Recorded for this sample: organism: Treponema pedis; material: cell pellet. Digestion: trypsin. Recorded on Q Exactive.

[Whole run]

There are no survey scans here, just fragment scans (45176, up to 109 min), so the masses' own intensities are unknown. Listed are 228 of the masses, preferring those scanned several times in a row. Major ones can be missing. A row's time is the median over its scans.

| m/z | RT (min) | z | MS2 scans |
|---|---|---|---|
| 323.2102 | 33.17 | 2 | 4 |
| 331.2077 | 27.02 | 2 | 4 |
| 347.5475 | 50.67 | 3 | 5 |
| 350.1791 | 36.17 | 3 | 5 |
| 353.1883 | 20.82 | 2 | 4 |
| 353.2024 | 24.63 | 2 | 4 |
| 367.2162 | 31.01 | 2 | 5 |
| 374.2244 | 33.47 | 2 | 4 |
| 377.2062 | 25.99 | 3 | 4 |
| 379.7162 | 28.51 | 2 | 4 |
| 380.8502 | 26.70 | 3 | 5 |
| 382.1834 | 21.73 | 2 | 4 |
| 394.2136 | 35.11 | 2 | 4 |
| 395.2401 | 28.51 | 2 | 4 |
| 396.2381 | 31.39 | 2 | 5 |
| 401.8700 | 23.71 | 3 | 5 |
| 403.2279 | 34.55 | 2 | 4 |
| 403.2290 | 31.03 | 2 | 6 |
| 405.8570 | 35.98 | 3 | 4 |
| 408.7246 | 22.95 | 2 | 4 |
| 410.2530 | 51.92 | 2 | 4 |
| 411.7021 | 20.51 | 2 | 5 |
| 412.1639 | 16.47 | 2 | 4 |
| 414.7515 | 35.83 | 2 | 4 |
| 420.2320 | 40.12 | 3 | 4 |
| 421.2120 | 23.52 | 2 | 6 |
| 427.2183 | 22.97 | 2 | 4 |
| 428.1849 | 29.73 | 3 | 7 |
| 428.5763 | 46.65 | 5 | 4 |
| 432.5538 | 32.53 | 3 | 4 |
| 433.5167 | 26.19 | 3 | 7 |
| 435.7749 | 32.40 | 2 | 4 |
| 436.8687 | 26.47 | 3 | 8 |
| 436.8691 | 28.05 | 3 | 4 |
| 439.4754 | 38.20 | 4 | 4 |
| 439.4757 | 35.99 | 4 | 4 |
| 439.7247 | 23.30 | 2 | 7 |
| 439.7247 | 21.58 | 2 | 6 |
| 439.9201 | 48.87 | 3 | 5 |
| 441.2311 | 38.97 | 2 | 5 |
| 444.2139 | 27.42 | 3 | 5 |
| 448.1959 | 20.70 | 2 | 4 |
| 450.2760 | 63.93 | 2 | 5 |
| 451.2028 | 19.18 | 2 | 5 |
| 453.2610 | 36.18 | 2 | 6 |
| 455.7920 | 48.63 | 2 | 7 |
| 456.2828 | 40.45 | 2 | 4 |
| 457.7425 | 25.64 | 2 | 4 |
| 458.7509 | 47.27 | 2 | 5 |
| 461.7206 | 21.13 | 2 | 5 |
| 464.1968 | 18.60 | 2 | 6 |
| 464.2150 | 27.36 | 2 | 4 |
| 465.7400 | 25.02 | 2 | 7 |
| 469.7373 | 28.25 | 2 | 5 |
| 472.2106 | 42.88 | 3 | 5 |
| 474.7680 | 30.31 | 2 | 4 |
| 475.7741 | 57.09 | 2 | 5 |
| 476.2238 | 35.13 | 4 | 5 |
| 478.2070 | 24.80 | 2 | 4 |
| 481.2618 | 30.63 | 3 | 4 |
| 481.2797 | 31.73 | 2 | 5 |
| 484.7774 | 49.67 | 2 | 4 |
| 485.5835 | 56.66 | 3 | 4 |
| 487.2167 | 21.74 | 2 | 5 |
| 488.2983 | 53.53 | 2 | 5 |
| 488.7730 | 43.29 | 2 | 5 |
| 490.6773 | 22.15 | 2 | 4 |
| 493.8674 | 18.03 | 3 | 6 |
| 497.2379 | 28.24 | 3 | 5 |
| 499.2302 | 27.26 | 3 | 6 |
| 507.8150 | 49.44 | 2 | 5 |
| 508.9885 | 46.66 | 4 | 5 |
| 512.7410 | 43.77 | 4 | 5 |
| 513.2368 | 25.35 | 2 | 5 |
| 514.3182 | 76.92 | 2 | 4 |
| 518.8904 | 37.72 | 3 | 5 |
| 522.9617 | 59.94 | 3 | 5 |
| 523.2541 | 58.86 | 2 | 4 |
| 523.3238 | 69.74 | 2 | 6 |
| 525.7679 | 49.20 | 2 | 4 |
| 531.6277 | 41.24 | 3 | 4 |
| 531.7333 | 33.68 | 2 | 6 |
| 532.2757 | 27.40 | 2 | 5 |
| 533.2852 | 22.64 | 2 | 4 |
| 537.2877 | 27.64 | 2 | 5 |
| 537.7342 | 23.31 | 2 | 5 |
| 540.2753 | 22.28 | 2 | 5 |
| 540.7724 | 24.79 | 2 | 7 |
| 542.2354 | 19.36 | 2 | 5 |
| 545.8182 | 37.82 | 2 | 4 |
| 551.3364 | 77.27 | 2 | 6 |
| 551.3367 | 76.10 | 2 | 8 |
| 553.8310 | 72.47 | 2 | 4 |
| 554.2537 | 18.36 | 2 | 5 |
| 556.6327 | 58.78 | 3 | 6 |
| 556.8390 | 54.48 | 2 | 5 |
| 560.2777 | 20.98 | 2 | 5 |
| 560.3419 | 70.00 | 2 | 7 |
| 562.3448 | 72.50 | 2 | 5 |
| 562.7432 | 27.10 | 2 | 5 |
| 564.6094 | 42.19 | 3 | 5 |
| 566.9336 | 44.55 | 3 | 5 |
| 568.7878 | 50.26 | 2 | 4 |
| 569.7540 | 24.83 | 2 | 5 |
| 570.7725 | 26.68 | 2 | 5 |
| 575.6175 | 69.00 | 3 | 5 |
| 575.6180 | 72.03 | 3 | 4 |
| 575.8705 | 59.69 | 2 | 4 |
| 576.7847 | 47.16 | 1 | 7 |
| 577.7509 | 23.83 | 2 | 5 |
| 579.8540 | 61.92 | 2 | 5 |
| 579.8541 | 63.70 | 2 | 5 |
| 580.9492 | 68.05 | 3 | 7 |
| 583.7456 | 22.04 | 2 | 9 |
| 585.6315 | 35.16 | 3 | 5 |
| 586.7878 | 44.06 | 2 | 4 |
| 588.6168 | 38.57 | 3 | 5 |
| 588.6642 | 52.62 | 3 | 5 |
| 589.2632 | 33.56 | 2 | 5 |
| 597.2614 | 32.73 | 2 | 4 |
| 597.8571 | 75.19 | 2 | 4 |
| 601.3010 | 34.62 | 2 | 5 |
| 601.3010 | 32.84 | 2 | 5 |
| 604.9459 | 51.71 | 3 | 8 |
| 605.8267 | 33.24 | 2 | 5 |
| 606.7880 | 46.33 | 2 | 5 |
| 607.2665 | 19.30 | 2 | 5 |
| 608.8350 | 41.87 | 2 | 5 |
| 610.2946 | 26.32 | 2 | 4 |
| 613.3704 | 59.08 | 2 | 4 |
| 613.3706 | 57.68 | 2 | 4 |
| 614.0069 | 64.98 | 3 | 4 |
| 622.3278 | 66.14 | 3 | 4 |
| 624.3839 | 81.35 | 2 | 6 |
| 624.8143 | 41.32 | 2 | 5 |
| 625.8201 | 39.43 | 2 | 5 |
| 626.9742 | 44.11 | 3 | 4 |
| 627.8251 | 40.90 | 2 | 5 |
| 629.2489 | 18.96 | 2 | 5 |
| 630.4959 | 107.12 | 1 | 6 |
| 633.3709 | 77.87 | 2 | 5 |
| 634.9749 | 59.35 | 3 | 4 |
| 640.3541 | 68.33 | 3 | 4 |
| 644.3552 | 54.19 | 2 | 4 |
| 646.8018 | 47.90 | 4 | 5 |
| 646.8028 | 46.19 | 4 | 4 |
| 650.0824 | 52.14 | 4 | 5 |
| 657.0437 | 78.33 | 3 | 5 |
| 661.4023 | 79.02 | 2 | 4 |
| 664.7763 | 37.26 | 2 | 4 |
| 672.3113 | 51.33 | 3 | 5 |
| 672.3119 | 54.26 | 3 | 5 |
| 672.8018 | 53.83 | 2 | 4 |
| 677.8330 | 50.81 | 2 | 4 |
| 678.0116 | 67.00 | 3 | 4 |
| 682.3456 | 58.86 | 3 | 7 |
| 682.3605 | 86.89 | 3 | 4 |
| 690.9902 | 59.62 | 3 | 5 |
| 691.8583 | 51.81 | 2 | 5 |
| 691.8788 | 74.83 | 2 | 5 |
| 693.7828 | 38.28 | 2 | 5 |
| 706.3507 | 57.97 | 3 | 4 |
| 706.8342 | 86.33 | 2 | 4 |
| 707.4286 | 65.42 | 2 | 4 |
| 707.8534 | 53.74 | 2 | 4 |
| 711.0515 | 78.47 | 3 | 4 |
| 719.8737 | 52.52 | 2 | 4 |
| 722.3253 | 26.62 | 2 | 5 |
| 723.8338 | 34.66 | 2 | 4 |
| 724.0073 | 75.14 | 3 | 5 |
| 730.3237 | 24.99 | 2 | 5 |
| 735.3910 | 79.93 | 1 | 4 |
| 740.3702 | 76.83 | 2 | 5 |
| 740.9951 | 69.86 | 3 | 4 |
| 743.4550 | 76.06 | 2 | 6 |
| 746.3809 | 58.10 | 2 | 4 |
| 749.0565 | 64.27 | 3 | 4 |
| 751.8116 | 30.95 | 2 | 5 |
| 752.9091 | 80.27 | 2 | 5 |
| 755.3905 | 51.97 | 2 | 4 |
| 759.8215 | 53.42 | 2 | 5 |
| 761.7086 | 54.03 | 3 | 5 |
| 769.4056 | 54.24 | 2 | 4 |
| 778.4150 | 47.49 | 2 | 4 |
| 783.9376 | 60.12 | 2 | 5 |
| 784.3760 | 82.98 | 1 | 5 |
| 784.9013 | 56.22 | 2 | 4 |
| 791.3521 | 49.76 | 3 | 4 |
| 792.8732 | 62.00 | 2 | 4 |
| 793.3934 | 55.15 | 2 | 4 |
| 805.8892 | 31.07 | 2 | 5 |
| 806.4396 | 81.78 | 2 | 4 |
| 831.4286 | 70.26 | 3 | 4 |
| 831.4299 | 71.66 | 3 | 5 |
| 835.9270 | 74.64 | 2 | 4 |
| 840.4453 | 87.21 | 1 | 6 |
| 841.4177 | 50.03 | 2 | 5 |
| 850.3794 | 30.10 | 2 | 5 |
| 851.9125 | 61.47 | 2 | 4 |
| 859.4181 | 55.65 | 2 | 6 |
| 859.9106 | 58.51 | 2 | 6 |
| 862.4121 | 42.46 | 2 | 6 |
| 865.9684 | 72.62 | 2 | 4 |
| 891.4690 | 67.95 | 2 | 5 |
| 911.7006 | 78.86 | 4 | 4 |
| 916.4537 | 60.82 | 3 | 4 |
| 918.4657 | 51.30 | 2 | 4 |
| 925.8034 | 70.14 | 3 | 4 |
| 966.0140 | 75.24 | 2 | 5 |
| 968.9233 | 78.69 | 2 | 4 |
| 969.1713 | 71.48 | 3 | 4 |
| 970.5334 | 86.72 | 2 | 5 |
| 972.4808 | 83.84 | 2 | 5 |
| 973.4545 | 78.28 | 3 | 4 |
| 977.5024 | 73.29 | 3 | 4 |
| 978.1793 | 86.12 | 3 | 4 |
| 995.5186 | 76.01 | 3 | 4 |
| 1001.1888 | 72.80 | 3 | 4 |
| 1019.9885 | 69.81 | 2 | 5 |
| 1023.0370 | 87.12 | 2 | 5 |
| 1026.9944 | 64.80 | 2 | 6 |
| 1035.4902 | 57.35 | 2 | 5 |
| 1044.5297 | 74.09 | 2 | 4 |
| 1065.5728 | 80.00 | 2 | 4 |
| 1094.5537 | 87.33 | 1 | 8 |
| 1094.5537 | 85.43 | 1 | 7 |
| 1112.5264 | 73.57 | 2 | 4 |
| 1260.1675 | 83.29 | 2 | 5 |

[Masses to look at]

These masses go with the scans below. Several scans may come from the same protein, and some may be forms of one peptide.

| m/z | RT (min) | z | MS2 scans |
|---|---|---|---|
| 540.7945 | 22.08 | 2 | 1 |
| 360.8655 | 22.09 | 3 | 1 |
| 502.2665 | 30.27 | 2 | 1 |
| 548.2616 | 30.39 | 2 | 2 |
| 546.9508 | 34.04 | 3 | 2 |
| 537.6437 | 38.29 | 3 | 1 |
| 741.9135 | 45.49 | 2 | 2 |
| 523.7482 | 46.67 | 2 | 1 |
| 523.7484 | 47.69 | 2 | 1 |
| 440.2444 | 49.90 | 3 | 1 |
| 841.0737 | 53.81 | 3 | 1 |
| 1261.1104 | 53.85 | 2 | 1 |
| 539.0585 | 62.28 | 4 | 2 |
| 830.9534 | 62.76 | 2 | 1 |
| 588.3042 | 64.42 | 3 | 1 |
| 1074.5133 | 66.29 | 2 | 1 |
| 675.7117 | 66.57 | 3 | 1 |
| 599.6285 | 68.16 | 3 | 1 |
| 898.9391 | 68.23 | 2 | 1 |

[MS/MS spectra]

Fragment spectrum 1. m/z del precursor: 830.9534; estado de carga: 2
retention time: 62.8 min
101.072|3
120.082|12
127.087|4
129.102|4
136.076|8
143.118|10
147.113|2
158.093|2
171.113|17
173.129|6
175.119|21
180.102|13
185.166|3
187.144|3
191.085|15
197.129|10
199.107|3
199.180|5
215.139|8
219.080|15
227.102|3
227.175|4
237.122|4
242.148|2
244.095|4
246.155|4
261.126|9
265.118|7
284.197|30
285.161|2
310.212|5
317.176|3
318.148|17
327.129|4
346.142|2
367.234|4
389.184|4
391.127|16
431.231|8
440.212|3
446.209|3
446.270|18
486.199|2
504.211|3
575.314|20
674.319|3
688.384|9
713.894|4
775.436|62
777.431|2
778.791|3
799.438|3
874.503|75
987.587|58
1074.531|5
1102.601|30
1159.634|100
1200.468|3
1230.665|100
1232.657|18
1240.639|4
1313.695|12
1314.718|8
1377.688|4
Peptide candidates:
#1 LGIM(+15.99)AGDIVSIESLAR (prob. 0.99)
Fragment annotation:
101.072|3 = ?
120.082|12 = ?
127.087|4 = ?
129.102|4 = ?
136.076|8 = ?
143.118|10 = a2
147.113|2 = ?
158.093|2 = y1-17
171.113|17 = b2
173.129|6 = ?
175.119|21 = y1
180.102|13 = ?
185.166|3 = ?
187.144|3 = ?
191.085|15 = M(+15.99)A-28 internal
197.129|10 = ?
199.107|3 = ?
199.180|5 = ?
215.139|8 = ?
219.080|15 = M(+15.99)A internal
227.102|3 = ?
227.175|4 = ?
237.122|4 = ?
242.148|2 = ?
244.095|4 = AGD internal
246.155|4 = y2
261.126|9 = IM(+15.99) internal
265.118|7 = ?
284.197|30 = b3
285.161|2 = ?
310.212|5 = ?
317.176|3 = ?
318.148|17 = GIM(+15.99) internal
327.129|4 = ?
346.142|2 = ?
367.234|4 = b4-64
389.184|4 = GIM(+15.99)A internal
391.127|16 = M(+15.99)AGD internal
431.231|8 = b4
440.212|3 = ?
446.209|3 = ?
446.270|18 = y4
486.199|2 = ?
504.211|3 = ?
575.314|20 = y5
674.319|3 = b7
688.384|9 = ?
713.894|4 = ?
775.436|62 = y7
777.431|2 = ?
778.791|3 = ?
799.438|3 = ?
874.503|75 = y8
987.587|58 = y9
1074.531|5 = ?
1102.601|30 = y10
1159.634|100 = y11
1200.468|3 = ?
1230.665|100 = y12
1232.657|18 = ?
1240.639|4 = ?
1313.695|12 = ?
1314.718|8 = ?
1377.688|4 = y13

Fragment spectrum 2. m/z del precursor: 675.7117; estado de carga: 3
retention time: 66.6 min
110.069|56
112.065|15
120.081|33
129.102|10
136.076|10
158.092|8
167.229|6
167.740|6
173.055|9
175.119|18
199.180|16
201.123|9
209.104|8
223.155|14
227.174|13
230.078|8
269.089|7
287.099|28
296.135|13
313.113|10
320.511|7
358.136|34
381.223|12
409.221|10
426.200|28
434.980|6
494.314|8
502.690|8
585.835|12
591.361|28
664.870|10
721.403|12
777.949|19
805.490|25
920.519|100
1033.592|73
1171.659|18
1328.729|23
Peptide candidates:
#1 GDNAILLSAHIDTLGLFVR (prob. 0.99)
Fragment annotation:
110.069|56 = immonium H
112.065|15 = ?
120.081|33 = immonium F
129.102|10 = ?
136.076|10 = ?
158.092|8 = y1-17
167.229|6 = ?
167.740|6 = ?
173.055|9 = b2
175.119|18 = y1
199.180|16 = IL-28 internal
201.123|9 = LS internal
209.104|8 = AH internal
223.155|14 = ?
227.174|13 = IL internal
230.078|8 = DN internal
269.089|7 = b3-18
287.099|28 = b3
296.135|13 = SAH internal
313.113|10 = ?
320.511|7 = ?
358.136|34 = b4
381.223|12 = ?
409.221|10 = LSAH internal
426.200|28 = ?
434.980|6 = ?
494.314|8 = ?
502.690|8 = ?
585.835|12 = y10^2
591.361|28 = y5
664.870|10 = y12^2
721.403|12 = ?
777.949|19 = y14^2
805.490|25 = y7
920.519|100 = y8
1033.592|73 = y9
1171.659|18 = ?
1328.729|23 = y12

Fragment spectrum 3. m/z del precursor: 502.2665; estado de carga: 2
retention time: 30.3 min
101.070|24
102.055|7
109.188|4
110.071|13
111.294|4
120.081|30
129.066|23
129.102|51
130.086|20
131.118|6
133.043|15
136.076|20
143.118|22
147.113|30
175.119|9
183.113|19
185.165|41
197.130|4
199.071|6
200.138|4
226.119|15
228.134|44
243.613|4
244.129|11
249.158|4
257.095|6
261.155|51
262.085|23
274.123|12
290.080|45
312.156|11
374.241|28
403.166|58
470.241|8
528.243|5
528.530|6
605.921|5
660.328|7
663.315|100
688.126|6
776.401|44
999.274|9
Peptide candidates:
#1 GAVIC(+57.02)ELNK (prob. 0.95)
Fragment annotation:
101.070|24 = a2
102.055|7 = immonium E
109.188|4 = ?
110.071|13 = ?
111.294|4 = ?
120.081|30 = ?
129.066|23 = b2
129.102|51 = y1-18
130.086|20 = y1-17
131.118|6 = ?
133.043|15 = immonium C(cam)
136.076|20 = ?
143.118|22 = ?
147.113|30 = y1
175.119|9 = ?
183.113|19 = ?
185.165|41 = ?
197.130|4 = ?
199.071|6 = ?
200.138|4 = a3
226.119|15 = ?
228.134|44 = b3
243.613|4 = ?
244.129|11 = y2-17
249.158|4 = ?
257.095|6 = ?
261.155|51 = y2
262.085|23 = C(+57.02)E-28 internal
274.123|12 = IC(+57.02) internal
290.080|45 = C(+57.02)E internal
312.156|11 = ?
374.241|28 = y3
403.166|58 = IC(+57.02)E internal
470.241|8 = ?
528.243|5 = ?
528.530|6 = ?
605.921|5 = ?
660.328|7 = ?
663.315|100 = y5
688.126|6 = ?
776.401|44 = y6
999.274|9 = ?

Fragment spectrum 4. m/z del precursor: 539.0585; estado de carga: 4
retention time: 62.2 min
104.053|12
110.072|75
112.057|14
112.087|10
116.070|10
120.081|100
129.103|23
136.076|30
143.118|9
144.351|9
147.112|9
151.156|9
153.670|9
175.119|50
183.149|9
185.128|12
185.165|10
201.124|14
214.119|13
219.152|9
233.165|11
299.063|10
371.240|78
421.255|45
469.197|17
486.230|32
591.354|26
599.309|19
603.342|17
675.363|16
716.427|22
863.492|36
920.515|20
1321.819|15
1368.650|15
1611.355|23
Against scan 2, the neutral mass is about 128.09 Da heavier. Recurring here: that scan's y1, y5 and y8. Moved by the same mass: scan 2's b4 to 486.230 (b5 here).
Peptide candidates:
#1 KGDNAILLSAHIDTLGLFVR (prob. 0.90)
Fragment annotation:
104.053|12 = ?
110.072|75 = immonium H
112.057|14 = ?
112.087|10 = immonium R-17
116.070|10 = ?
120.081|100 = immonium F
129.103|23 = ?
136.076|30 = ?
143.118|9 = ?
144.351|9 = ?
147.112|9 = ?
151.156|9 = ?
153.670|9 = ?
175.119|50 = y1
183.149|9 = ?
185.128|12 = AI internal
185.165|10 = ?
201.124|14 = LS internal
214.119|13 = ?
219.152|9 = ?
233.165|11 = ?
299.063|10 = ?
371.240|78 = ?
421.255|45 = y3
469.197|17 = b5-17
486.230|32 = b5
591.354|26 = y5
599.309|19 = b6
603.342|17 = ?
675.363|16 = ?
716.427|22 = ?
863.492|36 = ?
920.515|20 = y8
1321.819|15 = ?
1368.650|15 = ?
1611.355|23 = ?

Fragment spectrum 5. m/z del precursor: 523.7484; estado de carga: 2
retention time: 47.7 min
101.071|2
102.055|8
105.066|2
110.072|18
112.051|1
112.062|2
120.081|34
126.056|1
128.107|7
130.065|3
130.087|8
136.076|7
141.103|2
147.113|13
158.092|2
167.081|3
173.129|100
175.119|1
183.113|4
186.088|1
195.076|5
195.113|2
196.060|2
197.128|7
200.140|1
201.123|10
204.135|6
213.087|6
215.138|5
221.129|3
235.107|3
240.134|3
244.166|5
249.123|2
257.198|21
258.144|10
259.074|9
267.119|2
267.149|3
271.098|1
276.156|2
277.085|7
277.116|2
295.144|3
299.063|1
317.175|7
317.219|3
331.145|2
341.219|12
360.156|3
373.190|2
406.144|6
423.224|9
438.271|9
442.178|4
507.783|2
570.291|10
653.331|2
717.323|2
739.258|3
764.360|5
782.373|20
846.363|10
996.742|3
Peptide candidates:
#1 SIEM(+15.99)FFEK (prob. 0.99)
Fragment annotation:
101.071|2 = ?
102.055|8 = immonium E
105.066|2 = ?
110.072|18 = ?
112.051|1 = ?
112.062|2 = ?
120.081|34 = immonium F
126.056|1 = ?
128.107|7 = ?
130.065|3 = ?
130.087|8 = y1-17
136.076|7 = ?
141.103|2 = ?
147.113|13 = y1
158.092|2 = ?
167.081|3 = ?
173.129|100 = a2
175.119|1 = ?
183.113|4 = b2-18
186.088|1 = ?
195.076|5 = ?
195.113|2 = ?
196.060|2 = ?
197.128|7 = ?
200.140|1 = ?
201.123|10 = b2
204.135|6 = ?
213.087|6 = ?
215.138|5 = ?
221.129|3 = ?
235.107|3 = ?
240.134|3 = ?
244.166|5 = ?
249.123|2 = FE-28 internal
257.198|21 = ?
258.144|10 = y2-18
259.074|9 = EM(+15.99)-18 internal
267.119|2 = ?
267.149|3 = FF-28 internal
271.098|1 = ?
276.156|2 = y2
277.085|7 = EM(+15.99) internal
277.116|2 = FE internal
295.144|3 = FF internal
299.063|1 = ?
317.175|7 = ?
317.219|3 = ?
331.145|2 = ?
341.219|12 = ?
360.156|3 = ?
373.190|2 = ?
406.144|6 = ?
423.224|9 = y3
438.271|9 = ?
442.178|4 = M(+15.99)FF internal
507.783|2 = ?
570.291|10 = y4
653.331|2 = y5-64
717.323|2 = y5
739.258|3 = ?
764.360|5 = ?
782.373|20 = y6-64
846.363|10 = y6
996.742|3 = ?

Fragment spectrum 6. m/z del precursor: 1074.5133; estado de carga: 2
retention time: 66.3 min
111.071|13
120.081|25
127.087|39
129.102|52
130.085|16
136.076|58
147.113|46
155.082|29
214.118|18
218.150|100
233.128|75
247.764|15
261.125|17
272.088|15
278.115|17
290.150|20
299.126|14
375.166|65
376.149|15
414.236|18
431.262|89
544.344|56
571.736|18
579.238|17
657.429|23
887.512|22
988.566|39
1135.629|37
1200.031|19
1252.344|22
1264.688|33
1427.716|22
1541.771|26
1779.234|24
Peptide candidates:
#1 DSSGPYNYEFTTELINVAK (prob. 0.99)
Fragment annotation:
111.071|13 = ?
120.081|25 = immonium F
127.087|39 = GP-28 internal
129.102|52 = y1-18
130.085|16 = y1-17
136.076|58 = immonium Y
147.113|46 = y1
155.082|29 = GP internal
214.118|18 = NV internal
218.150|100 = y2
233.128|75 = PY-28 internal
247.764|15 = ?
261.125|17 = PY internal
272.088|15 = b3-18
278.115|17 = YN internal
290.150|20 = ?
299.126|14 = ?
375.166|65 = PYN internal
376.149|15 = ?
414.236|18 = y4-17
431.262|89 = y4
544.344|56 = y5
571.736|18 = ?
579.238|17 = ?
657.429|23 = y6
887.512|22 = y8
988.566|39 = y9
1135.629|37 = y10
1200.031|19 = ?
1252.344|22 = ?
1264.688|33 = y11
1427.716|22 = y12
1541.771|26 = y13
1779.234|24 = ?

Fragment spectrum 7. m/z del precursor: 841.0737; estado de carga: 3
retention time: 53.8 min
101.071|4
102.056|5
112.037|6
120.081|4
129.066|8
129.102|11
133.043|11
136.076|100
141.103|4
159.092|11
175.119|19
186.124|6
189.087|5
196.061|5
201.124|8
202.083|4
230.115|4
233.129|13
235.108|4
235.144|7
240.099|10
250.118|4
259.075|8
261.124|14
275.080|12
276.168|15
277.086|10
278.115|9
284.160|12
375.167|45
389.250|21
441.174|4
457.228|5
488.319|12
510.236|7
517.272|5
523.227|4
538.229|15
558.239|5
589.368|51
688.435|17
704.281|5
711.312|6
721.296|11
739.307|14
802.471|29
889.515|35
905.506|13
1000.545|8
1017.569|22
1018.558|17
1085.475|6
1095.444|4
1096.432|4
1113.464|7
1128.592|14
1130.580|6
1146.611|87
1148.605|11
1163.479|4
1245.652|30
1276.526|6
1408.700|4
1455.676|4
Peptide candidates:
#1 TSLC(+57.02)GGYPYNYVEQSNVTVITR (prob. 0.99)
Fragment annotation:
101.071|4 = immonium Q
102.056|5 = immonium E
112.037|6 = ?
120.081|4 = ?
129.066|8 = ?
129.102|11 = ?
133.043|11 = immonium C(cam)
136.076|100 = immonium Y
141.103|4 = ?
159.092|11 = ?
175.119|19 = y1
186.124|6 = y3-18^2
189.087|5 = b2
196.061|5 = ?
201.124|8 = SL internal
202.083|4 = SN internal
230.115|4 = ?
233.129|13 = YP-28 internal
235.108|4 = ?
235.144|7 = ?
240.099|10 = ?
250.118|4 = YN-28 internal
259.075|8 = ?
261.124|14 = YP internal
275.080|12 = C(+57.02)GG internal
276.168|15 = y2
277.086|10 = ?
278.115|9 = YN internal
284.160|12 = b3-18
375.167|45 = PYN internal
389.250|21 = y3
441.174|4 = YNY internal
457.228|5 = ?
488.319|12 = y4
510.236|7 = ?
517.272|5 = ?
523.227|4 = ?
538.229|15 = YPYN internal
558.239|5 = b6-18
589.368|51 = y5
688.435|17 = y6
704.281|5 = ?
711.312|6 = a7
721.296|11 = b7-18
739.307|14 = b7
802.471|29 = y7
889.515|35 = y8
905.506|13 = ?
1000.545|8 = y9-17
1017.569|22 = y9
1018.558|17 = ?
1085.475|6 = a10
1095.444|4 = b10-18
1096.432|4 = b10-17
1113.464|7 = b10
1128.592|14 = y10-18
1130.580|6 = ?
1146.611|87 = y10
1148.605|11 = ?
1163.479|4 = ?
1245.652|30 = ?
1276.526|6 = b11
1408.700|4 = ?
1455.676|4 = ?

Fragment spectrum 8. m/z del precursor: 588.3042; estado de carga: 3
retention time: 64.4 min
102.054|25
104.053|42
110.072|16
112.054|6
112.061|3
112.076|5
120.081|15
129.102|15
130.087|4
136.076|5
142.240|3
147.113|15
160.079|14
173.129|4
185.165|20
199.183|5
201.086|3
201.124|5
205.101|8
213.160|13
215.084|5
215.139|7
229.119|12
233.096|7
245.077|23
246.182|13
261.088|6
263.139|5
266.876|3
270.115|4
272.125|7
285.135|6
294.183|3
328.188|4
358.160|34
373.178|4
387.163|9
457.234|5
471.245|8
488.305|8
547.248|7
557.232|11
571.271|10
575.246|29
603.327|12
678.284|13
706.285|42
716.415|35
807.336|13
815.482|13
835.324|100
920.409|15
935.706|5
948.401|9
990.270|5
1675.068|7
Peptide candidates:
#1 RDDSTMELVLDEIVK (prob. 0.99)
Fragment annotation:
102.054|25 = immonium E
104.053|42 = immonium M
110.072|16 = ?
112.054|6 = ?
112.061|3 = ?
112.076|5 = ?
120.081|15 = ?
129.102|15 = y1-18
130.087|4 = y1-17
136.076|5 = ?
142.240|3 = ?
147.113|15 = y1
160.079|14 = ?
173.129|4 = ?
185.165|20 = LV-28 internal
199.183|5 = ?
201.086|3 = ?
201.124|5 = LD-28 internal
205.101|8 = TM-28 internal
213.160|13 = LV internal
215.084|5 = TM-18 internal
215.139|7 = ?
229.119|12 = LD internal
233.096|7 = TM internal
245.077|23 = DE internal
246.182|13 = y2
261.088|6 = ME internal
263.139|5 = ?
266.876|3 = ?
270.115|4 = ?
272.125|7 = ?
285.135|6 = ?
294.183|3 = ?
328.188|4 = VLD internal
358.160|34 = LDE internal
373.178|4 = ?
387.163|9 = b3
457.234|5 = ?
471.245|8 = LDEI internal
488.305|8 = y4
547.248|7 = a5
557.232|11 = b5-18
571.271|10 = ?
575.246|29 = b5
603.327|12 = y5
678.284|13 = a6
706.285|42 = b6
716.415|35 = y6
807.336|13 = ?
815.482|13 = y7
835.324|100 = b7
920.409|15 = a8
935.706|5 = ?
948.401|9 = b8
990.270|5 = ?
1675.068|7 = ?

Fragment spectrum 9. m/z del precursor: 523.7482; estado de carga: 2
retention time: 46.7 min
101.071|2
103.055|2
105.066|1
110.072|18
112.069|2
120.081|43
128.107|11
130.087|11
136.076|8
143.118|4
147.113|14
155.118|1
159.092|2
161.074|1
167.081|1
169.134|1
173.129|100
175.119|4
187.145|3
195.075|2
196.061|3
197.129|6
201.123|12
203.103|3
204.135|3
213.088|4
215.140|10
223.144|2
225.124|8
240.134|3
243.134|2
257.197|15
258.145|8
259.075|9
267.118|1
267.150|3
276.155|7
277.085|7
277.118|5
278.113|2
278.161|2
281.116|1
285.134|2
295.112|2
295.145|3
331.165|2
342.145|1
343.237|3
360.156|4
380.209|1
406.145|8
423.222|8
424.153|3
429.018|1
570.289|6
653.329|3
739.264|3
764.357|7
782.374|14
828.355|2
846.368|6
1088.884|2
Same precursor as scan 5. Shared peaks include scan 5's b2, y1, y2, y3, y4 and y6.
Peptide candidates:
#1 SIEM(+15.99)FFEK (prob. 0.99)
Fragment annotation:
101.071|2 = ?
103.055|2 = ?
105.066|1 = ?
110.072|18 = ?
112.069|2 = ?
120.081|43 = immonium F
128.107|11 = ?
130.087|11 = y1-17
136.076|8 = ?
143.118|4 = ?
147.113|14 = y1
155.118|1 = ?
159.092|2 = ?
161.074|1 = ?
167.081|1 = ?
169.134|1 = ?
173.129|100 = a2
175.119|4 = ?
187.145|3 = ?
195.075|2 = ?
196.061|3 = ?
197.129|6 = ?
201.123|12 = b2
203.103|3 = ?
204.135|3 = ?
213.088|4 = ?
215.140|10 = IE-28 internal
223.144|2 = ?
225.124|8 = IE-18 internal
240.134|3 = ?
243.134|2 = IE internal
257.197|15 = ?
258.145|8 = y2-18
259.075|9 = EM(+15.99)-18 internal
267.118|1 = ?
267.150|3 = FF-28 internal
276.155|7 = y2
277.085|7 = EM(+15.99) internal
277.118|5 = FE internal
278.113|2 = ?
278.161|2 = ?
281.116|1 = ?
285.134|2 = ?
295.112|2 = M(+15.99)F internal
295.145|3 = FF internal
331.165|2 = ?
342.145|1 = ?
343.237|3 = ?
360.156|4 = ?
380.209|1 = ?
406.145|8 = EM(+15.99)F-18 internal
423.222|8 = y3
424.153|3 = EM(+15.99)F internal
429.018|1 = ?
570.289|6 = y4
653.329|3 = y5-64
739.264|3 = ?
764.357|7 = ?
782.374|14 = y6-64
828.355|2 = y6-18
846.368|6 = y6
1088.884|2 = ?

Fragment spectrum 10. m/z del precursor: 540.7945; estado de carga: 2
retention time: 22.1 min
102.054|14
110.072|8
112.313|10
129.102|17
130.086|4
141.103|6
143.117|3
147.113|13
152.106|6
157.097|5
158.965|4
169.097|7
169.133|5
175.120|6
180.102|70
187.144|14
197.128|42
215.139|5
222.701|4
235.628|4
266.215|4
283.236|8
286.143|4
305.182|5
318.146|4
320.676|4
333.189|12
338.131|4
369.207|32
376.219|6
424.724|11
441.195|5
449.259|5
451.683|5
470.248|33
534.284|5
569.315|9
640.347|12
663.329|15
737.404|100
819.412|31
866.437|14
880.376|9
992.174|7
Peptide candidates:
#1 LTEPAVHASR (prob. 0.99)
Fragment annotation:
102.054|14 = immonium E
110.072|8 = immonium H
112.313|10 = ?
129.102|17 = ?
130.086|4 = ?
141.103|6 = PA-28 internal
143.117|3 = ?
147.113|13 = ?
152.106|6 = ?
157.097|5 = ?
158.965|4 = ?
169.097|7 = PA internal
169.133|5 = ?
175.120|6 = y1
180.102|70 = ?
187.144|14 = a2
197.128|42 = b2-18
215.139|5 = b2
222.701|4 = ?
235.628|4 = ?
266.215|4 = ?
283.236|8 = ?
286.143|4 = ?
305.182|5 = ?
318.146|4 = ?
320.676|4 = y6^2
333.189|12 = y3
338.131|4 = ?
369.207|32 = y7^2
376.219|6 = ?
424.724|11 = y8-18^2
441.195|5 = ?
449.259|5 = ?
451.683|5 = ?
470.248|33 = y4
534.284|5 = ?
569.315|9 = y5
640.347|12 = y6
663.329|15 = ?
737.404|100 = y7
819.412|31 = ?
866.437|14 = y8
880.376|9 = ?
992.174|7 = ?
Likely interfering peptide: IM(+15.99)GVEASASAK (2+), giving y1 147.113, y3 305.182, b3 318.146, y4 376.219, y6 534.284, y7 663.329

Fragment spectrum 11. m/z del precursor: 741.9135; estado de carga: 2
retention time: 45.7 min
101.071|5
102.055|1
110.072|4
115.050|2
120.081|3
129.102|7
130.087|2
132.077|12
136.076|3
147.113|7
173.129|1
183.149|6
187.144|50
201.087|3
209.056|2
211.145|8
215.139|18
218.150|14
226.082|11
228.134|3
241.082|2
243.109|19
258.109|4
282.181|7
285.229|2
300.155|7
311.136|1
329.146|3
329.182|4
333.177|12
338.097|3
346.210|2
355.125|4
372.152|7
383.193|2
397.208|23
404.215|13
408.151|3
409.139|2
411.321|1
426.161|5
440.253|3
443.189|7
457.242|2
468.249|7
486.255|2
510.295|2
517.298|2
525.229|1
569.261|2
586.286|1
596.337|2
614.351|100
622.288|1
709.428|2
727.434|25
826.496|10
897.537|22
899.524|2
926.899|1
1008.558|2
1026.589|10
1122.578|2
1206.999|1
Peptide candidates:
#1 TLNQEAVIPLADAK (prob. 0.99)
Fragment annotation:
101.071|5 = immonium Q
102.055|1 = immonium E
110.072|4 = ?
115.050|2 = ?
120.081|3 = ?
129.102|7 = y1-18
130.087|2 = y1-17
132.077|12 = ?
136.076|3 = ?
147.113|7 = y1
173.129|1 = ?
183.149|6 = IP-28 internal
187.144|50 = a2
201.087|3 = EA internal
209.056|2 = ?
211.145|8 = IP internal
215.139|18 = b2
218.150|14 = y2
226.082|11 = ?
228.134|3 = LN internal
241.082|2 = ?
243.109|19 = NQ internal
258.109|4 = QE internal
282.181|7 = PLA internal
285.229|2 = ?
300.155|7 = EAV internal
311.136|1 = QEA-18 internal
329.146|3 = QEA internal
329.182|4 = b3
333.177|12 = y3
338.097|3 = ?
346.210|2 = ?
355.125|4 = ?
372.152|7 = NQE internal
383.193|2 = ?
397.208|23 = PLAD internal
404.215|13 = y4
408.151|3 = ?
409.139|2 = ?
411.321|1 = ?
426.161|5 = ?
440.253|3 = ?
443.189|7 = NQEA internal
457.242|2 = b4
468.249|7 = PLADA internal
486.255|2 = ?
510.295|2 = ?
517.298|2 = y5
525.229|1 = ?
569.261|2 = b5-17
586.286|1 = b5
596.337|2 = y6-18
614.351|100 = y6
622.288|1 = ?
709.428|2 = y7-18
727.434|25 = y7
826.496|10 = y8
897.537|22 = y9
899.524|2 = ?
926.899|1 = ?
1008.558|2 = ?
1026.589|10 = y10
1122.578|2 = ?
1206.999|1 = ?

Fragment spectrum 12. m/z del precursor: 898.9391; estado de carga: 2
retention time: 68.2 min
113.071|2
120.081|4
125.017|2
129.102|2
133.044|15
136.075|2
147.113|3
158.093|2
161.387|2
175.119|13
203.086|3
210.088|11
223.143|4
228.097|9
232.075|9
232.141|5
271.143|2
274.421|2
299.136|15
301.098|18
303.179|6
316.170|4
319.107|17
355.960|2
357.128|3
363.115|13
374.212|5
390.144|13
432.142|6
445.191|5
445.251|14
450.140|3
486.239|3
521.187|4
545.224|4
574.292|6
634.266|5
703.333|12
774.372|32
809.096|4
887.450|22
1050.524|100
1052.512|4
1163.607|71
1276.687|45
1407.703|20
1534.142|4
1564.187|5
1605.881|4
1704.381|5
Peptide candidates:
#1 ASC(+57.02)AMLIYLAEEAAAGR (prob. 0.99)
Fragment annotation:
113.071|2 = ?
120.081|4 = ?
125.017|2 = ?
129.102|2 = ?
133.044|15 = immonium C(cam)
136.075|2 = immonium Y
147.113|3 = ?
158.093|2 = y1-17
161.387|2 = ?
175.119|13 = y1
203.086|3 = AM internal
210.088|11 = ?
223.143|4 = ?
228.097|9 = ?
232.075|9 = C(+57.02)A internal
232.141|5 = y2
271.143|2 = ?
274.421|2 = ?
299.136|15 = ?
301.098|18 = b3-18
303.179|6 = y3
316.170|4 = AML internal
319.107|17 = b3
355.960|2 = ?
357.128|3 = ?
363.115|13 = C(+57.02)AM internal
374.212|5 = y4
390.144|13 = b4
432.142|6 = ?
445.191|5 = ?
445.251|14 = y5
450.140|3 = ?
486.239|3 = ?
521.187|4 = b5
545.224|4 = ?
574.292|6 = y6
634.266|5 = b6
703.333|12 = y7
774.372|32 = y8
809.096|4 = ?
887.450|22 = y9
1050.524|100 = y10
1052.512|4 = ?
1163.607|71 = y11
1276.687|45 = y12
1407.703|20 = y13
1534.142|4 = ?
1564.187|5 = ?
1605.881|4 = ?
1704.381|5 = ?

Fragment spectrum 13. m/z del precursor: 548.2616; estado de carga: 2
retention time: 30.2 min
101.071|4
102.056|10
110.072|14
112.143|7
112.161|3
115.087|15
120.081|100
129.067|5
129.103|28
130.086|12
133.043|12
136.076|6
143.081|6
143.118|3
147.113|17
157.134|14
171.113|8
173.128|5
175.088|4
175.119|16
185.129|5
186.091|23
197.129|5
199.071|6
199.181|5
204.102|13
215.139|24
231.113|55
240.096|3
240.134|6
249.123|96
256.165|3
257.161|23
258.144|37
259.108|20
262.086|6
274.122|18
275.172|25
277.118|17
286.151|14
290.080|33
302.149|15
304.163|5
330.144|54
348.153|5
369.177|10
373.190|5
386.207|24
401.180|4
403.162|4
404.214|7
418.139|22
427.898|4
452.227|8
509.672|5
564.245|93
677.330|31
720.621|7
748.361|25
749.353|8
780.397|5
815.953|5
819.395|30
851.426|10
Peptide candidates:
#1 EFAAIC(+57.02)EQK (prob. 0.99)
Fragment annotation:
101.071|4 = immonium Q
102.056|10 = a1
110.072|14 = ?
112.143|7 = ?
112.161|3 = ?
115.087|15 = AA-28 internal
120.081|100 = immonium F
129.067|5 = ?
129.103|28 = y1-18
130.086|12 = y1-17
133.043|12 = immonium C(cam)
136.076|6 = ?
143.081|6 = AA internal
143.118|3 = ?
147.113|17 = y1
157.134|14 = AI-28 internal
171.113|8 = ?
173.128|5 = ?
175.088|4 = ?
175.119|16 = ?
185.129|5 = AI internal
186.091|23 = ?
197.129|5 = ?
199.071|6 = ?
199.181|5 = ?
204.102|13 = ?
215.139|24 = ?
231.113|55 = ?
240.096|3 = ?
240.134|6 = ?
249.123|96 = a2
256.165|3 = AAI internal
257.161|23 = y2-18
258.144|37 = y2-17
259.108|20 = b2-18
262.086|6 = C(+57.02)E-28 internal
274.122|18 = IC(+57.02) internal
275.172|25 = y2
277.118|17 = b2
286.151|14 = ?
290.080|33 = C(+57.02)E internal
302.149|15 = ?
304.163|5 = ?
330.144|54 = b3-18
348.153|5 = b3
369.177|10 = ?
373.190|5 = ?
386.207|24 = y3-18
401.180|4 = b4-18
403.162|4 = IC(+57.02)E internal
404.214|7 = y3
418.139|22 = C(+57.02)EQ internal
427.898|4 = ?
452.227|8 = ?
509.672|5 = ?
564.245|93 = y4
677.330|31 = y5
720.621|7 = ?
748.361|25 = y6
749.353|8 = ?
780.397|5 = ?
815.953|5 = ?
819.395|30 = y7
851.426|10 = ?

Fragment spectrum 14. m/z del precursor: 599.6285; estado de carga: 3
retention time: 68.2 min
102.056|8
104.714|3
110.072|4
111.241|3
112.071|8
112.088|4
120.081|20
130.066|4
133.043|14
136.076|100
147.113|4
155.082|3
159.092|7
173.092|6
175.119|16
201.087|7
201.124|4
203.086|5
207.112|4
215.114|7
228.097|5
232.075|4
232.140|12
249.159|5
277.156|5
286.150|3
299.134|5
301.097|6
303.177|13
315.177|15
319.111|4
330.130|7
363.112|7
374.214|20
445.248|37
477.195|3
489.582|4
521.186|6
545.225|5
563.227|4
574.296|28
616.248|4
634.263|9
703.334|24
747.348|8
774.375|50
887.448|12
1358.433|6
The same neutral mass as scan 12, at another charge and at about the same time. Recurring here: scan 12's y2, y3, y4, y5, y6, y7, y8 and y9.
Peptide candidates:
#1 ASC(+57.02)AMLIYLAEEAAAGR (prob. 0.99)
Fragment annotation:
102.056|8 = immonium E
104.714|3 = ?
110.072|4 = ?
111.241|3 = ?
112.071|8 = ?
112.088|4 = immonium R-17
120.081|20 = ?
130.066|4 = ?
133.043|14 = immonium C(cam)
136.076|100 = immonium Y
147.113|4 = ?
155.082|3 = ?
159.092|7 = ?
173.092|6 = AE-28 internal
175.119|16 = y1
201.087|7 = AE internal
201.124|4 = ?
203.086|5 = AM internal
207.112|4 = ?
215.114|7 = y2-17
228.097|5 = ?
232.075|4 = C(+57.02)A internal
232.140|12 = y2
249.159|5 = IY-28 internal
277.156|5 = IY internal
286.150|3 = y3-17
299.134|5 = ?
301.097|6 = b3-18
303.177|13 = y3
315.177|15 = ?
319.111|4 = b3
330.130|7 = AEE internal
363.112|7 = C(+57.02)AM internal
374.214|20 = y4
445.248|37 = y5
477.195|3 = ?
489.582|4 = ?
521.186|6 = b5
545.225|5 = ?
563.227|4 = ?
574.296|28 = y6
616.248|4 = b6-18
634.263|9 = b6
703.334|24 = y7
747.348|8 = b7
774.375|50 = y8
887.448|12 = y9
1358.433|6 = ?

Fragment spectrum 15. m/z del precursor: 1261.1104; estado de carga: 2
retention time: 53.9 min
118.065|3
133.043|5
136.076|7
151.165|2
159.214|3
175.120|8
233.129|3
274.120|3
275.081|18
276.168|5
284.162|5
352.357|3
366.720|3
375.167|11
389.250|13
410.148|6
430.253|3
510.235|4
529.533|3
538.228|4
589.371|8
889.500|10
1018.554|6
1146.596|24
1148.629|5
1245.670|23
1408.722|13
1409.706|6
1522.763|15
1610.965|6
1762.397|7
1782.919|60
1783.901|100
The same neutral mass as scan 7, at another charge and at about the same time. Shared peaks include that scan's y1, y2, y3, y5, y8 and y10.
Peptide candidates:
#1 TSLC(+57.02)GGYPYNYVEQSNVTVITR (prob. 0.90)
Fragment annotation:
118.065|3 = ?
133.043|5 = immonium C(cam)
136.076|7 = immonium Y
151.165|2 = ?
159.214|3 = ?
175.120|8 = y1
233.129|3 = ?
274.120|3 = LC(+57.02) internal
275.081|18 = C(+57.02)GG internal
276.168|5 = y2
284.162|5 = b3-18
352.357|3 = ?
366.720|3 = ?
375.167|11 = PYN internal
389.250|13 = y3
410.148|6 = ?
430.253|3 = ?
510.235|4 = ?
529.533|3 = ?
538.228|4 = YPYN internal
589.371|8 = y5
889.500|10 = y8
1018.554|6 = ?
1146.596|24 = y10
1148.629|5 = ?
1245.670|23 = y11
1408.722|13 = y12
1409.706|6 = ?
1522.763|15 = y13
1610.965|6 = ?
1762.397|7 = ?
1782.919|60 = y15
1783.901|100 = ?

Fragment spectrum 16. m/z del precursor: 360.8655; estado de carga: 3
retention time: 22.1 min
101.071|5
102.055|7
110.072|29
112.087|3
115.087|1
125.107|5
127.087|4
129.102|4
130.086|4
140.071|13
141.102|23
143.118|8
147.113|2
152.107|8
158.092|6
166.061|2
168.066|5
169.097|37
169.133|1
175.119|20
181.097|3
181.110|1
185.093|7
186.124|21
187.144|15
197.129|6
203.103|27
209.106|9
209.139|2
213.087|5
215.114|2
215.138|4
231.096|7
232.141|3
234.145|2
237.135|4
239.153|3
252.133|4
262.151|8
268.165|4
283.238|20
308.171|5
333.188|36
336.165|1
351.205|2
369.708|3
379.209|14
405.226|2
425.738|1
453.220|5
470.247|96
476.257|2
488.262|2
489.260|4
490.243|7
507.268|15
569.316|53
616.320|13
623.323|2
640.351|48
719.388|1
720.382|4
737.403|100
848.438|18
Same neutral mass as scan 10, in a different charge state and at about the same time. Shared peaks include scan 10's b2, y1, y3, y4, y5, y6 and y7.
Peptide candidates:
#1 LTEPAVHASR (prob. 0.99)
Fragment annotation:
101.071|5 = ?
102.055|7 = immonium E
110.072|29 = immonium H
112.087|3 = immonium R-17
115.087|1 = ?
125.107|5 = ?
127.087|4 = ?
129.102|4 = ?
130.086|4 = ?
140.071|13 = ?
141.102|23 = PA-28 internal
143.118|8 = ?
147.113|2 = ?
152.107|8 = ?
158.092|6 = y1-17
166.061|2 = ?
168.066|5 = ?
169.097|37 = PA internal
169.133|1 = ?
175.119|20 = y1
181.097|3 = ?
181.110|1 = ?
185.093|7 = ?
186.124|21 = ?
187.144|15 = a2
197.129|6 = b2-18
203.103|27 = TE-28 internal
209.106|9 = ?
209.139|2 = VH-28 internal
213.087|5 = TE-18 internal
215.114|2 = ?
215.138|4 = b2
231.096|7 = TE internal
232.141|3 = ?
234.145|2 = ?
237.135|4 = VH internal
239.153|3 = ?
252.133|4 = ?
262.151|8 = y2
268.165|4 = PAV internal
283.238|20 = ?
308.171|5 = AVH internal
333.188|36 = y3
336.165|1 = ?
351.205|2 = ?
369.708|3 = ?
379.209|14 = AVHA internal
405.226|2 = PAVH internal
425.738|1 = ?
453.220|5 = y4-17
470.247|96 = y4
476.257|2 = ?
488.262|2 = ?
489.260|4 = ?
490.243|7 = ?
507.268|15 = ?
569.316|53 = y5
616.320|13 = ?
623.323|2 = y6-17
640.351|48 = y6
719.388|1 = y7-18
720.382|4 = y7-17
737.403|100 = y7
848.438|18 = y8-18

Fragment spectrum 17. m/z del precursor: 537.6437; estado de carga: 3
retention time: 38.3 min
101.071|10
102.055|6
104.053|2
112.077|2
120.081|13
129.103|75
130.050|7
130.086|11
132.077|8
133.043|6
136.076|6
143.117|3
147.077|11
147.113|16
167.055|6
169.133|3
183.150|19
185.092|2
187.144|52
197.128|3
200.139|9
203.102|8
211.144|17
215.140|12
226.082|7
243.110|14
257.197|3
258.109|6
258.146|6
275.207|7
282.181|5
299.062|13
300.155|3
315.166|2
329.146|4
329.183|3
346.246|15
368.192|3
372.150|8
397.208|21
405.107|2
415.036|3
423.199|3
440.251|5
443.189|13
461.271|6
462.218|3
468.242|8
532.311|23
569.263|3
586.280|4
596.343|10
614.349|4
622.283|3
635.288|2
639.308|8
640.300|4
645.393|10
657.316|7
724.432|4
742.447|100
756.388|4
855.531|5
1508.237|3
Relative to scan 11, this peptide measures about 128.10 Da heavier. Recurring here: scan 11's b2, b3, b5 and y1. Shifted by that mass: that scan's y2 to 346.246 (y3 here), y3 to 461.271 (y4 here), y4 to 532.311 (y5 here), y5 to 645.393 (y6 here), y6 to 742.447 (y7 here).
Peptide candidates:
#1 TLNQEAVIPLADAKK (prob. 0.99)
Fragment annotation:
101.071|10 = immonium Q
102.055|6 = immonium E
104.053|2 = ?
112.077|2 = ?
120.081|13 = ?
129.103|75 = y1-18
130.050|7 = ?
130.086|11 = y1-17
132.077|8 = ?
133.043|6 = ?
136.076|6 = ?
143.117|3 = ?
147.077|11 = ?
147.113|16 = y1
167.055|6 = ?
169.133|3 = ?
183.150|19 = IP-28 internal
185.092|2 = ?
187.144|52 = a2
197.128|3 = b2-18
200.139|9 = AK internal
203.102|8 = ?
211.144|17 = IP internal
215.140|12 = b2
226.082|7 = ?
243.110|14 = NQ internal
257.197|3 = y2-18
258.109|6 = QE internal
258.146|6 = y5-17^2
275.207|7 = y2
282.181|5 = PLA internal
299.062|13 = ?
300.155|3 = EAV internal
315.166|2 = DAK internal
329.146|4 = QEA internal
329.183|3 = b3
346.246|15 = y3
368.192|3 = ?
372.150|8 = NQE internal
397.208|21 = PLAD internal
405.107|2 = ?
415.036|3 = ?
423.199|3 = ?
440.251|5 = ?
443.189|13 = NQEA internal
461.271|6 = y4
462.218|3 = ?
468.242|8 = ?
532.311|23 = y5
569.263|3 = b5-17
586.280|4 = b5
596.343|10 = PLADAK internal
614.349|4 = ?
622.283|3 = ?
635.288|2 = ?
639.308|8 = b6-18
640.300|4 = b6-17
645.393|10 = y6
657.316|7 = b6
724.432|4 = y7-18
742.447|100 = y7
756.388|4 = b7
855.531|5 = y8
1508.237|3 = ?

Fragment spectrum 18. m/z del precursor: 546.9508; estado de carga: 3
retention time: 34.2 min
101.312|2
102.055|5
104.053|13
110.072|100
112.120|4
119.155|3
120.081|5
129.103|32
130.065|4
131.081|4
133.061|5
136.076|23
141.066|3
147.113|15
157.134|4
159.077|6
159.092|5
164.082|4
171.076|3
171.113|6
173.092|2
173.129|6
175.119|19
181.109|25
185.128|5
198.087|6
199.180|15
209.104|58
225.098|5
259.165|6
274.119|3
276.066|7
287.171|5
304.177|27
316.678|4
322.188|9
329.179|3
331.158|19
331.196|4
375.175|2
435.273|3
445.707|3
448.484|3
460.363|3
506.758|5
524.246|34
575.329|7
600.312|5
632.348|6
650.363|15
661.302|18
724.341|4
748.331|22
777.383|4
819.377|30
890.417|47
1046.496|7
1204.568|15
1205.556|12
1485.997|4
Peptide candidates:
#1 HALIGTGVAASHGYER (prob. 0.99)
Fragment annotation:
101.312|2 = ?
102.055|5 = immonium E
104.053|13 = ?
110.072|100 = immonium H
112.120|4 = ?
119.155|3 = ?
120.081|5 = ?
129.103|32 = ?
130.065|4 = ?
131.081|4 = GT-28 internal
133.061|5 = ?
136.076|23 = immonium Y
141.066|3 = GT-18 internal
147.113|15 = ?
157.134|4 = AL-28 internal
159.077|6 = GT internal
159.092|5 = ?
164.082|4 = ?
171.076|3 = ?
171.113|6 = IG internal
173.092|2 = ?
173.129|6 = ?
175.119|19 = y1
181.109|25 = a2
185.128|5 = AL internal
198.087|6 = ?
199.180|15 = ?
209.104|58 = b2
225.098|5 = SH internal
259.165|6 = ?
274.119|3 = ?
276.066|7 = ?
287.171|5 = ?
304.177|27 = b3-18
316.678|4 = b7-18^2
322.188|9 = b3
329.179|3 = ?
331.158|19 = y5^2
331.196|4 = ?
375.175|2 = ?
435.273|3 = b4
445.707|3 = y8^2
448.484|3 = ?
460.363|3 = ?
506.758|5 = ?
524.246|34 = y4
575.329|7 = b6-18
600.312|5 = ?
632.348|6 = b7-18
650.363|15 = b7
661.302|18 = y5
724.341|4 = ?
748.331|22 = y6
777.383|4 = ?
819.377|30 = y7
890.417|47 = y8
1046.496|7 = y10
1204.568|15 = y12
1205.556|12 = ?
1485.997|4 = ?

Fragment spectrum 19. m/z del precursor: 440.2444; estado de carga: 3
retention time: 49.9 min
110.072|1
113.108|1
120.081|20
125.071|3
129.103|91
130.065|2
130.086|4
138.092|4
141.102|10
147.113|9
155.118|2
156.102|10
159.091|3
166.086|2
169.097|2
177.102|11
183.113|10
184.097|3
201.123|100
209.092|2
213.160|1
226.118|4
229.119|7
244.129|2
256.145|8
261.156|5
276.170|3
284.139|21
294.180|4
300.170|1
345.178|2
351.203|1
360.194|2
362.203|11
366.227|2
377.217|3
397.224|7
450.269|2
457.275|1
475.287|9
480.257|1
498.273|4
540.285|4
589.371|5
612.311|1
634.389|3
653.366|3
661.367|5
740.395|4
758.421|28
Peptide candidates:
#1 DLGFKPWLTNK (prob. 0.99)
Fragment annotation:
110.072|1 = ?
113.108|1 = ?
120.081|20 = immonium F
125.071|3 = ?
129.103|91 = y1-18
130.065|2 = ?
130.086|4 = y1-17
138.092|4 = ?
141.102|10 = ?
147.113|9 = y1
155.118|2 = ?
156.102|10 = ?
159.091|3 = immonium W
166.086|2 = ?
169.097|2 = ?
177.102|11 = ?
183.113|10 = ?
184.097|3 = ?
201.123|100 = a2
209.092|2 = ?
213.160|1 = ?
226.118|4 = ?
229.119|7 = b2
244.129|2 = y2-17
256.145|8 = PW-28 internal
261.156|5 = y2
276.170|3 = FK internal
284.139|21 = PW internal
294.180|4 = ?
300.170|1 = WL internal
345.178|2 = y3-17
351.203|1 = ?
360.194|2 = ?
362.203|11 = y3
366.227|2 = ?
377.217|3 = ?
397.224|7 = PWL internal
450.269|2 = ?
457.275|1 = y4-18
475.287|9 = y4
480.257|1 = ?
498.273|4 = PWLT internal
540.285|4 = ?
589.371|5 = ?
612.311|1 = PWLTN internal
634.389|3 = ?
653.366|3 = ?
661.367|5 = y5
740.395|4 = ?
758.421|28 = y6

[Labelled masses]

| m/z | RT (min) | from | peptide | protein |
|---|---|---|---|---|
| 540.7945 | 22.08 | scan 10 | LTEPAVHASR | Peptidase M42 family protein (S6A0T8) |
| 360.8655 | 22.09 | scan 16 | LTEPAVHASR | Peptidase M42 family protein (S6A0T8) |
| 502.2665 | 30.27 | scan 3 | GAVIC(+57.02)ELNK | Peptidase M42 family protein (S6A0T8) |
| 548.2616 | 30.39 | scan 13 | EFAAIC(+57.02)EQK | Uncharacterized protein (S6A1Q5) |
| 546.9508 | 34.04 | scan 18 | HALIGTGVAASHGYER | Peptidase M42 family protein (S6A0T8) |
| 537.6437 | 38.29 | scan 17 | TLNQEAVIPLADAKK | Uncharacterized protein (S6A1Q5) |
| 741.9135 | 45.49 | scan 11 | TLNQEAVIPLADAK | Uncharacterized protein (S6A1Q5) |
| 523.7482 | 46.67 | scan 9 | SIEM(+15.99)FFEK | Uncharacterized protein (S6A1Q5) |
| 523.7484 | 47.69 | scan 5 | SIEM(+15.99)FFEK | Uncharacterized protein (S6A1Q5) |
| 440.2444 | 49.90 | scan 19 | DLGFKPWLTNK | Peptidase M42 family protein (S6A0T8) |
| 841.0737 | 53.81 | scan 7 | TSLC(+57.02)GGYPYNYVEQSNVTVITR | Peptidase M42 family protein (S6A0T8) |
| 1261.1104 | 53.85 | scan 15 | TSLC(+57.02)GGYPYNYVEQSNVTVITR | Peptidase M42 family protein (S6A0T8) |
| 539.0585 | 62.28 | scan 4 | KGDNAILLSAHIDTLGLFVR | Peptidase M42 family protein (S6A0T8) |
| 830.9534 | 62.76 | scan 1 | LGIM(+15.99)AGDIVSIESLAR | Peptidase M42 family protein (S6A0T8) |
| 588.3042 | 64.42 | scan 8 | RDDSTMELVLDEIVK | Peptidase M42 family protein (S6A0T8) |
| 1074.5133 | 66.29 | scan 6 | DSSGPYNYEFTTELINVAK | Peptidase M42 family protein (S6A0T8) |
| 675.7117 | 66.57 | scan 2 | GDNAILLSAHIDTLGLFVR | Peptidase M42 family protein (S6A0T8) |
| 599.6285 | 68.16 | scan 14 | ASC(+57.02)AMLIYLAEEAAAGR | Peptidase M42 family protein (S6A0T8) |
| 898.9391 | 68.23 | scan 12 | ASC(+57.02)AMLIYLAEEAAAGR | Peptidase M42 family protein (S6A0T8) |

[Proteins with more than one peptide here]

- Scans 1, 2, 3, 4, 6, 7, 8, 10, 12, 14, 15, 16, 18 and 19: 11 peptides of Peptidase M42 family protein (TPE_1889, S6A0T8, Treponema pedis). These scans cover residues 50-69, 78-97, 107-128, 139-148, 155-169, 177-192, 208-224, 281-299 and 329-344 of its 364 residues.
- Scans 5, 9, 11, 13 and 17: 4 peptides of Uncharacterized protein (TPE_2369, S6A1Q5, Treponema pedis). These scans cover residues 145-167 and 171-179 of its 185 residues.